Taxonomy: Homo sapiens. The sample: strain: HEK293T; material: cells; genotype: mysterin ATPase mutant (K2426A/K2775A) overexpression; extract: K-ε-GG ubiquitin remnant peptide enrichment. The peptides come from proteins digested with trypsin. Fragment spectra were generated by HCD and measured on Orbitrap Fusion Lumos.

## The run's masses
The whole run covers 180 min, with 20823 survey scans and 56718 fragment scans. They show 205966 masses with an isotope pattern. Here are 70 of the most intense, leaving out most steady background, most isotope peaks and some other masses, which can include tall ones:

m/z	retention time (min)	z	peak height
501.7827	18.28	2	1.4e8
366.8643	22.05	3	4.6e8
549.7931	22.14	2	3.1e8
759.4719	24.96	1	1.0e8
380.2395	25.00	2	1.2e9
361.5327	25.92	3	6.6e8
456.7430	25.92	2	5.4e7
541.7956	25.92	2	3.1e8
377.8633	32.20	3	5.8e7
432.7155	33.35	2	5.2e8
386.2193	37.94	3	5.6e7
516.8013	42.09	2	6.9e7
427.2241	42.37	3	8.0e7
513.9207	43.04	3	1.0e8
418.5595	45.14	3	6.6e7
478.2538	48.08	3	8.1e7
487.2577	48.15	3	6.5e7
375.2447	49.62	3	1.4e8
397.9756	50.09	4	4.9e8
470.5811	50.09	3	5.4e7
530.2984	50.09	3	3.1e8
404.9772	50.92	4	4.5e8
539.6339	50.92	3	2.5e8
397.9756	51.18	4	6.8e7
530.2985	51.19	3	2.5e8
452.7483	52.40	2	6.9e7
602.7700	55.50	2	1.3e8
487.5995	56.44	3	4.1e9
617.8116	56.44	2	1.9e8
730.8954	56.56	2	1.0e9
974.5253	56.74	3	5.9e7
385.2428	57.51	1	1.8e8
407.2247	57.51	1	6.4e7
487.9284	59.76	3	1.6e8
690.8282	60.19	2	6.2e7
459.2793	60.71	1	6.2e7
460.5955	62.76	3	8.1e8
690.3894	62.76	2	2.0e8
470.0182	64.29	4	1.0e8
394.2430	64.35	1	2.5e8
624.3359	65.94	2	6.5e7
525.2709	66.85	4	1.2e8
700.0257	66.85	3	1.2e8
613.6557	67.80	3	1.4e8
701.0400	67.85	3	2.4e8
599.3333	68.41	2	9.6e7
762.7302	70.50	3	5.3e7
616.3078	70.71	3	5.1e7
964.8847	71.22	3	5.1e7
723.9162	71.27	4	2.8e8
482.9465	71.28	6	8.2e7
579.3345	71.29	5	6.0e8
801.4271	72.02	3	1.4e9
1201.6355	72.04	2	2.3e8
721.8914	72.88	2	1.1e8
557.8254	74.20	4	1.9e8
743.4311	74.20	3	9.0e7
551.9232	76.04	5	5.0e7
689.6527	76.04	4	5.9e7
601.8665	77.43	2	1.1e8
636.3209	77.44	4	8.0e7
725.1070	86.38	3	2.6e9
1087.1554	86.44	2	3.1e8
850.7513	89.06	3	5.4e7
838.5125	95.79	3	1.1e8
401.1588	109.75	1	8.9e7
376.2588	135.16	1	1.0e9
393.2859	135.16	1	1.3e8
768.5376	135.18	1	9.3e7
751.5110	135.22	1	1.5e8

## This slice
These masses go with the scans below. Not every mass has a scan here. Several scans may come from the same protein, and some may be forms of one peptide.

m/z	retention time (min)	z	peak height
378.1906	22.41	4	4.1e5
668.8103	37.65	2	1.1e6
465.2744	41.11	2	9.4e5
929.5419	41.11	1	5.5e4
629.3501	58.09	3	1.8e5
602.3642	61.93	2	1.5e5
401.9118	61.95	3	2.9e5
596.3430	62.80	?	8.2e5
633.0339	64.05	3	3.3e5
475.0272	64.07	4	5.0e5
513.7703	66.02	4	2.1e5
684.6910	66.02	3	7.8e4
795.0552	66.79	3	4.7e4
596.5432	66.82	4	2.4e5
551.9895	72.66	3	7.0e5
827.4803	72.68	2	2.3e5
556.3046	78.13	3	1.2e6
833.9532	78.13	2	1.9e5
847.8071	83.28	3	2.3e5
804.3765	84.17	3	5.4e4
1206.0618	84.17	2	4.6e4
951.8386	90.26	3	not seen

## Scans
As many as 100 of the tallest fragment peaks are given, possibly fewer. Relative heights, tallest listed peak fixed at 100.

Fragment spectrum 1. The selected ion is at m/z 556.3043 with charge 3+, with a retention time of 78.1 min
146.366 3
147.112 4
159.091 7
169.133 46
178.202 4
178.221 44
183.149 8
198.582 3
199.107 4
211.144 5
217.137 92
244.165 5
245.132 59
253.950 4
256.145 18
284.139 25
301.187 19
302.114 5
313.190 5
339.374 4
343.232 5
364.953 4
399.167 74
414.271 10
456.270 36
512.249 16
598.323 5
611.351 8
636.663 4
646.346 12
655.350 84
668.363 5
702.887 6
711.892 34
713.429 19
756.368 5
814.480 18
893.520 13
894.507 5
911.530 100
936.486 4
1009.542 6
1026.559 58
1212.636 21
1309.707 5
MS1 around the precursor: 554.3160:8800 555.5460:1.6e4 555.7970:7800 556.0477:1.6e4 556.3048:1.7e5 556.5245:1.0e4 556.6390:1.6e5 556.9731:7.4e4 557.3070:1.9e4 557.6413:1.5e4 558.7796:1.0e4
Sequence: IMLPWDPTGK[GG]IGPK
Match confidence: 99%
Not ruled out: nothing close
Interpreted peaks: {"y1": 147.11, "W immonium": 159.09, "internal LP-CO": 183.15, "internal PT": 199.11, "internal LP": 211.14, "a2": 217.14, "y2": 244.17, "b2": 245.13, "internal PW-CO": 256.15, "internal PW": 284.14, "y3": 301.19, "internal WD": 302.11, "internal PWD": 399.17, "y4": 414.27, "y8^2+": 456.27, "internal LPWD": 512.25, "internal PTGK[GG]I": 611.35, "y11-H2O^2+": 646.35, "y11^2+": 655.35, "y12-H2O^2+": 702.89, "y12^2+": 711.89, "y6": 713.43, "b6": 756.37, "y7": 814.48, "y8-H2O": 893.52, "y8-NH3": 894.51, "y8": 911.53, "y9-NH3": 1009.54, "y9": 1026.56, "y10": 1212.64, "y11": 1309.71}

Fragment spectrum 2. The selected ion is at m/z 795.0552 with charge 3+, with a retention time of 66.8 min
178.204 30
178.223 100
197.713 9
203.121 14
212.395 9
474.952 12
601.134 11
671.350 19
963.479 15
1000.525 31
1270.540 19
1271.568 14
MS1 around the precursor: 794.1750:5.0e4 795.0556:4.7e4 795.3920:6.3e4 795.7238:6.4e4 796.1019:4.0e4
Sequence: MVQVHELSC[Carbamidomethyl]EGISK[GG]SYVFR
Match confidence: 60%
Not ruled out: nothing close
Interpreted peaks: {"a2": 203.12, "y5": 671.35, "y15^2+": 963.48, "y7": 1000.53, "b11": 1270.54}

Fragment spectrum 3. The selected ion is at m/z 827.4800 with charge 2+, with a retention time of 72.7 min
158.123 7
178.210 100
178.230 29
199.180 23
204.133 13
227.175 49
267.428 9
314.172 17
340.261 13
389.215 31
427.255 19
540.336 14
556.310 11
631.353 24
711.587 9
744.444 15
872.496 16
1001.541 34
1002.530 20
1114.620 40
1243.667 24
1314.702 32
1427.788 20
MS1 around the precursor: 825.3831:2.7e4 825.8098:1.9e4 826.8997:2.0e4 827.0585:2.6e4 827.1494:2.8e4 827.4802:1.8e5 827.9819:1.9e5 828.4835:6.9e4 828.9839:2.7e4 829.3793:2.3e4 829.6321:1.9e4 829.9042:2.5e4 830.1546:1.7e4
Sequence: ILLAELEQLK[GG]GQGK
Match confidence: 99%
Not ruled out: nothing close
Interpreted peaks: {"a2": 199.18, "y2": 204.13, "b2": 227.18, "internal LAE": 314.17, "b3": 340.26, "y4": 389.22, "internal LLAE": 427.26, "b5": 540.34, "y5": 631.35, "y6": 744.44, "y7": 872.50, "y8": 1001.54, "y9": 1114.62, "y10": 1243.67, "y11": 1314.70, "y12": 1427.79}

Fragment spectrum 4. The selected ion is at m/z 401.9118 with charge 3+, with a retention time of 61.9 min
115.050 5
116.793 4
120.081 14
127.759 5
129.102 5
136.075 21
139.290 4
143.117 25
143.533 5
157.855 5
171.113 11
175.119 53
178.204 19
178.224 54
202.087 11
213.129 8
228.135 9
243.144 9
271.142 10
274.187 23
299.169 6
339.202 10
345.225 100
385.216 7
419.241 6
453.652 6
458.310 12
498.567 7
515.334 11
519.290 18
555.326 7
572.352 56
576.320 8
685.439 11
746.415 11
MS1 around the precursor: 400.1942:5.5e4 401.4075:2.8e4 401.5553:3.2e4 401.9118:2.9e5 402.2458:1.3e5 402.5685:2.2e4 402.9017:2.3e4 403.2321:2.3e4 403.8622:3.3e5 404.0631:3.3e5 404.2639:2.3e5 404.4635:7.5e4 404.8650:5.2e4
Sequence: YK[GG]LLGGLAVR
Match confidence: 99%
Not ruled out: nothing close
Interpreted peaks: {"internal GG": 115.05, "Y immonium": 136.08, "internal LG-CO": 143.12, "internal LG": 171.11, "y1": 175.12, "internal LGG": 228.14, "y2": 274.19, "internal GGLA": 299.17, "y3": 345.23, "y4": 458.31, "y5": 515.33, "b3": 519.29, "y6-NH3": 555.33, "y6": 572.35, "y7": 685.44, "b6": 746.42}

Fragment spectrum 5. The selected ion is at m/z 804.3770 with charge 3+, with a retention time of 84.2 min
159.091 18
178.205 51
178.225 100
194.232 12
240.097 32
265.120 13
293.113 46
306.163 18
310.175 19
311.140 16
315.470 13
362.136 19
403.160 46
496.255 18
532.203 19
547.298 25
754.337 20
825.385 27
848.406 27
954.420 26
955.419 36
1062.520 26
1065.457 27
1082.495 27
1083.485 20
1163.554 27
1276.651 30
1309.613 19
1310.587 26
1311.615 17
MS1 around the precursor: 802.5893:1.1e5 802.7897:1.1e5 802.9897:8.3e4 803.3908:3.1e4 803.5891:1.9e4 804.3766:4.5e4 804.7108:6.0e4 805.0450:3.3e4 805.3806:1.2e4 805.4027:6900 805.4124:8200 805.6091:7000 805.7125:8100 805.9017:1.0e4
Sequence: [Gln->pyro-Glu]-QQYESVAAK[GG]NLQEAEEWYK
Match confidence: 99%
Not ruled out: nothing close
Interpreted peaks: {"W immonium": 159.09, "b2": 240.10, "y2": 310.18, "b3": 403.16, "y3": 496.26, "b4": 532.20, "y5": 754.34, "y6": 825.39, "y7": 954.42, "y8-NH3": 1065.46, "y8": 1082.50, "y10": 1309.61, "b11-H2O": 1311.62}

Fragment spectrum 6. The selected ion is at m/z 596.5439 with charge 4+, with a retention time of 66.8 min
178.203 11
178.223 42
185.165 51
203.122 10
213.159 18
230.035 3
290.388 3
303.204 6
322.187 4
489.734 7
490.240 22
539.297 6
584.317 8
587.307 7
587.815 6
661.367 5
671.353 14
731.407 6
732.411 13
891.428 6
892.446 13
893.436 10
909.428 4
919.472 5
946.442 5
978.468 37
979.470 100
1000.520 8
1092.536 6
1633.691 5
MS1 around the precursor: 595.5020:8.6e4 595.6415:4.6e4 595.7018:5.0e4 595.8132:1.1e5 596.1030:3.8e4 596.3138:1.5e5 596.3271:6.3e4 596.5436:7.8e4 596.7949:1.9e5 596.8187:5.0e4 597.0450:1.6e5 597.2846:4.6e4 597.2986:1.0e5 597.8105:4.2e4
Sequence: MVQVHELSC[Carbamidomethyl]EGISK[GG]SYVFR
Match confidence: 60%
Not ruled out: nothing close
Interpreted peaks: {"a2": 203.12, "y2": 322.19, "y4": 584.32, "y5": 671.35, "b15-H2O^2+": 891.43, "y7": 1000.52}

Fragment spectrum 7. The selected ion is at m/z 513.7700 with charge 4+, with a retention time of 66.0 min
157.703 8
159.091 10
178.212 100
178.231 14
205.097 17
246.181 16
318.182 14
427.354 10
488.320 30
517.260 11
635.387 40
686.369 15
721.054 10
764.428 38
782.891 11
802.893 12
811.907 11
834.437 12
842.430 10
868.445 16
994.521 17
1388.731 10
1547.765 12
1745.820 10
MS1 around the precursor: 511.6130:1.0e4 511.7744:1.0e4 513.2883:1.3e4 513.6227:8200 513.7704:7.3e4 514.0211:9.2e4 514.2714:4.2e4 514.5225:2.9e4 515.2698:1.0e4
Sequence: FGIIMRDPQTEEFK[GG]VK
Match confidence: 90%
Not ruled out: nothing close
Interpreted peaks: {"b2": 205.10, "y2": 246.18, "b3": 318.18, "y3": 488.32, "y4": 635.39, "y5": 764.43, "y12-NH3^2+": 802.89, "y7": 994.52}

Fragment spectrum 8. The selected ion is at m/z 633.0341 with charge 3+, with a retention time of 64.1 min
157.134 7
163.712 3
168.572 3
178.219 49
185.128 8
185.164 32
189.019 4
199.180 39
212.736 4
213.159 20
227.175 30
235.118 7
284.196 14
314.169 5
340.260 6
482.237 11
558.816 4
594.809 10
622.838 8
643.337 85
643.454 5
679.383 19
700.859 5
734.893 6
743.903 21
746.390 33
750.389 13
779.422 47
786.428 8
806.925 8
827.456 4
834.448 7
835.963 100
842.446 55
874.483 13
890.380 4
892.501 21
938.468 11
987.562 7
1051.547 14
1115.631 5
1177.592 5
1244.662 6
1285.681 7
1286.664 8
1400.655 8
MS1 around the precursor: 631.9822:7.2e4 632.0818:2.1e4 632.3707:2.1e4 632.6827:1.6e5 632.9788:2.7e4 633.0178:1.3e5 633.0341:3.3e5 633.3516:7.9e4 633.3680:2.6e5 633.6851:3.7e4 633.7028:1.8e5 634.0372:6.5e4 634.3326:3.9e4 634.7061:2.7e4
Against scan 3, the neutral mass is about 243.14 Da heavier. Shared peaks include scan 3's b2 and b3. Moved by the same mass: that scan's y5 to 874.48 (y7 here), y6 to 987.56 (y8 here), y7 to 1115.63 (y9 here), y8 to 1244.66 (y10 here).
Sequence: ILLAELEQLKGQGK[GG]SR
Match confidence: 98%
Not ruled out: nothing close
Interpreted peaks: {"internal LA-CO": 157.13, "internal LA": 185.13, "a2": 199.18, "b2": 227.18, "internal LAE": 314.17, "b3": 340.26, "y10^2+": 622.84, "y11^2+": 679.38, "y12-H2O^2+": 734.89, "y12^2+": 743.90, "y6": 746.39, "y13^2+": 779.42, "y14-NH3^2+": 827.46, "y14^2+": 835.96, "y7": 874.48, "y15^2+": 892.50, "y8": 987.56, "y9": 1115.63, "y10": 1244.66}

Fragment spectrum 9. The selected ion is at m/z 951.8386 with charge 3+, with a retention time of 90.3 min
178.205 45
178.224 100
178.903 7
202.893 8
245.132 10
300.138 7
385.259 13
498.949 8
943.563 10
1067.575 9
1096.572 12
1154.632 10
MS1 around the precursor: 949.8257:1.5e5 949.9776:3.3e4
Sequence: IMLFTGGPPTQGPGM[Oxidation]VVGDELK[GG]IPIR
Match confidence: 55%
Not ruled out: nothing close
Interpreted peaks: {"b2": 245.13, "y3": 385.26, "y19^2+": 1067.58, "y9": 1154.63}

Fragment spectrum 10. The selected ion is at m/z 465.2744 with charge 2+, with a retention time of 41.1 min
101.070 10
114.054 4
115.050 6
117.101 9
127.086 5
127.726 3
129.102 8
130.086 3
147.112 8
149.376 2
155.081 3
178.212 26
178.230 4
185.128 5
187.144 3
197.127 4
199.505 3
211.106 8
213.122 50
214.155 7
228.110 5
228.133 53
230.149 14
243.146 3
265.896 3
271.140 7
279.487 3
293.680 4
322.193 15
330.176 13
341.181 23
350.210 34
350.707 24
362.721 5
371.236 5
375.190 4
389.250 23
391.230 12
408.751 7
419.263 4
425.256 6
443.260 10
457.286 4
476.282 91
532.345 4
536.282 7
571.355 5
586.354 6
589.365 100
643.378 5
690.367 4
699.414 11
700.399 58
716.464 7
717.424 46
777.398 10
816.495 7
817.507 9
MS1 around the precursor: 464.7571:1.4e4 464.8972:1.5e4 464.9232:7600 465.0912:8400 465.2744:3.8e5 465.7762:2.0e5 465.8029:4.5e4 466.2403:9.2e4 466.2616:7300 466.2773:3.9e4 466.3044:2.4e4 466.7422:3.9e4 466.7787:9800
Sequence: [Acetyl]-AVQISK[GG]K
Match confidence: 99%
Not ruled out: nothing close
Interpreted peaks: {"Q immonium": 101.07, "b1": 114.05, "y1-H2O": 129.10, "y1-NH3": 130.09, "y1": 147.11, "a2": 185.13, "b2": 213.12, "internal VQ": 228.13, "internal SK[GG]": 330.18, "b3": 341.18, "y5-H2O^2+": 350.21, "y2": 389.25, "y6^2+": 408.75, "internal ISK[GG]": 443.26, "y3": 476.28, "y4-H2O": 571.36, "y4": 589.37, "y5-H2O": 699.41, "y5-NH3": 700.40, "y5": 717.42, "y6": 816.50}

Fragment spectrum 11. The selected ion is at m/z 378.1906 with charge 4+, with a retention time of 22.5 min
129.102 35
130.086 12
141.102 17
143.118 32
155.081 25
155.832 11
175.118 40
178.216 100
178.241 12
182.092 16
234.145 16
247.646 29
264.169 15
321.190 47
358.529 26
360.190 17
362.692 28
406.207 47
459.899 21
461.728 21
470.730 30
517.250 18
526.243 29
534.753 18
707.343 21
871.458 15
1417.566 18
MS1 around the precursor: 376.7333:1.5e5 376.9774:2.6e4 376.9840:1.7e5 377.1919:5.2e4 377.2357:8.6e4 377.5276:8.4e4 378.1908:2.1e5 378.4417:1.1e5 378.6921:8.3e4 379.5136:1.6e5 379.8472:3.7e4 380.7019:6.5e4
Sequence: QAK[GG]QESTEYRR
Match confidence: 99%
Not ruled out: nothing close
Interpreted peaks: {"y1": 175.12, "b2-H2O": 182.09, "y3^2+": 247.65, "y5^2+": 362.69, "y6^2+": 406.21, "y7-H2O^2+": 461.73, "y7^2+": 470.73, "y8-NH3^2+": 526.24, "y8^2+": 534.75, "y5-NH3": 707.34}

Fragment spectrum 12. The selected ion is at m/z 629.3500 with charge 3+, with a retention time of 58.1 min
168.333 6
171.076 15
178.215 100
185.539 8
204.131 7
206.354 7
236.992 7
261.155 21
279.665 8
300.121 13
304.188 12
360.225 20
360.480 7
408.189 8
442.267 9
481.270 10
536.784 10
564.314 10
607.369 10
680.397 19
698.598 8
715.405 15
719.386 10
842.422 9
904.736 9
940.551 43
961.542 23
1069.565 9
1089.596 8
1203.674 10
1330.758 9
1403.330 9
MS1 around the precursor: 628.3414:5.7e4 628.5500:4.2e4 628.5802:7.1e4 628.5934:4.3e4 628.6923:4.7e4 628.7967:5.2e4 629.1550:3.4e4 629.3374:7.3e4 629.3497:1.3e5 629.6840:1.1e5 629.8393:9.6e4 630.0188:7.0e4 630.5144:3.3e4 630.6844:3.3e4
Sequence: GGQTIVQLQKETGATIK[GG]
Match confidence: 70%
Not ruled out: GGQTIVQLQK[GG]ETGATIK 15%
The fragments leave the site open.
Interpreted peaks (top candidate): {"y1": 261.16, "internal QTIV": 442.27, "y8^2+": 481.27, "y9-NH3^2+": 536.78, "y12^2+": 715.41, "y8": 961.54, "y9": 1089.60, "y11": 1330.76}

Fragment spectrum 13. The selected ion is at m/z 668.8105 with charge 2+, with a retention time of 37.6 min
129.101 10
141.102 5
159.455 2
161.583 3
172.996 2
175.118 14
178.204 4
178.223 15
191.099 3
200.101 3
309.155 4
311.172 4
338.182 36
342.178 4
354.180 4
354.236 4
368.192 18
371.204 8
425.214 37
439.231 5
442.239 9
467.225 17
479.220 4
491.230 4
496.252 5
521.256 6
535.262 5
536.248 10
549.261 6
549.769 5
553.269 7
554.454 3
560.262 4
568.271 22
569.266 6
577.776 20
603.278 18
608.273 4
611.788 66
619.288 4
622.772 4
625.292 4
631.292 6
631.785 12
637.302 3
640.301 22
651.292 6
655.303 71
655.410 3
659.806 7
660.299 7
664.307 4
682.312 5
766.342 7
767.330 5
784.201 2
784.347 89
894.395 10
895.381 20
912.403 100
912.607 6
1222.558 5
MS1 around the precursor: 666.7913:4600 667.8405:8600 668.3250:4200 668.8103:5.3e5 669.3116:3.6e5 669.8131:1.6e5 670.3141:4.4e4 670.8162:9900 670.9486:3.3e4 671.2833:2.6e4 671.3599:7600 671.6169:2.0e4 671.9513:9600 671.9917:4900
Sequence: [Gln->pyro-Glu]-QAK[GG]QESTEYR
Match confidence: 99%
Not ruled out: nothing close
Interpreted peaks: {"y1": 175.12, "y2": 338.18, "internal K[GG]Q": 371.20, "b3": 425.21, "internal AK[GG]Q": 442.24, "y3": 467.23, "b4-H2O": 535.26, "b4-NH3": 536.25, "b4": 553.27, "y4": 568.27, "y8-NH3^2+": 569.27, "y8^2+": 577.78, "y5": 655.30, "precursor-H2O^2+": 659.81, "precursor-NH3^2+": 660.30, "b5-H2O": 664.31, "b5": 682.31, "y6-H2O": 766.34, "y6": 784.35, "y7-H2O": 894.40, "y7-NH3": 895.38, "y7": 912.40}

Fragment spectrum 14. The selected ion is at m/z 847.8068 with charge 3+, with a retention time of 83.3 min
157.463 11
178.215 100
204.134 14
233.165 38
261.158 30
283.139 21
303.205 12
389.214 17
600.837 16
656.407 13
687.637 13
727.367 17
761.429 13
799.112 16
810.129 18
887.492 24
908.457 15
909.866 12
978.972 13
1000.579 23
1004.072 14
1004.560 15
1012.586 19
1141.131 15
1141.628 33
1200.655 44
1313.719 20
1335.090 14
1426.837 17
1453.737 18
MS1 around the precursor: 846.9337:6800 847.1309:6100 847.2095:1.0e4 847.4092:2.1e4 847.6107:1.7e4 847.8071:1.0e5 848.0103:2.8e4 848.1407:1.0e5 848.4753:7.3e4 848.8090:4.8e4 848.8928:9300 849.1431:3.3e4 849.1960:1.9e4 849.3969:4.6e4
Sequence: FLEQQNK[GG]ILLAELEQLKGQGK
Match confidence: 90%
Not ruled out: nothing close
Interpreted peaks: {"y2": 204.13, "a2": 233.17, "b2": 261.16, "y4": 389.21, "y11^2+": 600.84, "y8": 887.49, "y9": 1000.58, "y17-NH3^2+": 1004.07, "b16-NH3^2+": 1004.56, "y17^2+": 1012.59, "y19^2+": 1141.13, "y19^2+ 13C": 1141.63, "y11": 1200.66, "y12": 1313.72, "y13": 1426.84}

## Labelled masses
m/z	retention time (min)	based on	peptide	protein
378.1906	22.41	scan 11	QAK[GG]QESTEYRR	VIM
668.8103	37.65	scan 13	[Gln->pyro-Glu]-QAK[GG]QESTEYR	VIM
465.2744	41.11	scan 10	[Acetyl]-AVQISK[GG]K	RPS3
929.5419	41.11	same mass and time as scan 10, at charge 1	[Acetyl]-AVQISK[GG]K	RPS3
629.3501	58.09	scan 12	GGQTIVQLQKETGATIK[GG] (site uncertain)	NOVA2 (or a close relative)
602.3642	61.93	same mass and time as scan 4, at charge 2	YK[GG]LLGGLAVR	RPS3
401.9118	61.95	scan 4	YK[GG]LLGGLAVR	RPS3
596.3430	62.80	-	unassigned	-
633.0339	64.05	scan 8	ILLAELEQLKGQGK[GG]SR	VIM
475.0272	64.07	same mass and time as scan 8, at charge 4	ILLAELEQLKGQGK[GG]SR	VIM
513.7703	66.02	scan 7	FGIIMRDPQTEEFK[GG]VK	HTATSF1
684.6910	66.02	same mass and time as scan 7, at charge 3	FGIIMRDPQTEEFK[GG]VK	HTATSF1
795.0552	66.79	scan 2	MVQVHELSC[Carbamidomethyl]EGISK[GG]SYVFR (uncertain)	SEC23B, if the peptide is right
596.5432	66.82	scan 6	MVQVHELSC[Carbamidomethyl]EGISK[GG]SYVFR (uncertain)	SEC23B, if the peptide is right
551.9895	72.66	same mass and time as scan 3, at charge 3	ILLAELEQLK[GG]GQGK	VIM
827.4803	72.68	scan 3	ILLAELEQLK[GG]GQGK	VIM
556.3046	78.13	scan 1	IMLPWDPTGK[GG]IGPK	RPS3
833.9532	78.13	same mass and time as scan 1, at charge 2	IMLPWDPTGK[GG]IGPK	RPS3
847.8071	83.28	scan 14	FLEQQNK[GG]ILLAELEQLKGQGK	VIM
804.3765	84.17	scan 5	[Gln->pyro-Glu]-QQYESVAAK[GG]NLQEAEEWYK	VIM
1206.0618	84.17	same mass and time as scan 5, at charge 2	[Gln->pyro-Glu]-QQYESVAAK[GG]NLQEAEEWYK	VIM
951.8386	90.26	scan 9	IMLFTGGPPTQGPGM[Oxidation]VVGDELK[GG]IPIR (uncertain)	SEC23B, if the peptide is right

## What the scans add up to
- Scans 1, 4 and 10: 3 peptides of Small ribosomal subunit protein uS3 (RPS3, P23396). These scans cover residues 2-8, 107-116 and 188-201 of its 243 residues.
- Scans 3, 5, 8, 11, 13 and 14: 6 peptides of Vimentin (VIM, P08670). These scans cover residues 123-145, 274-292 and 311-321 of its 466 residues.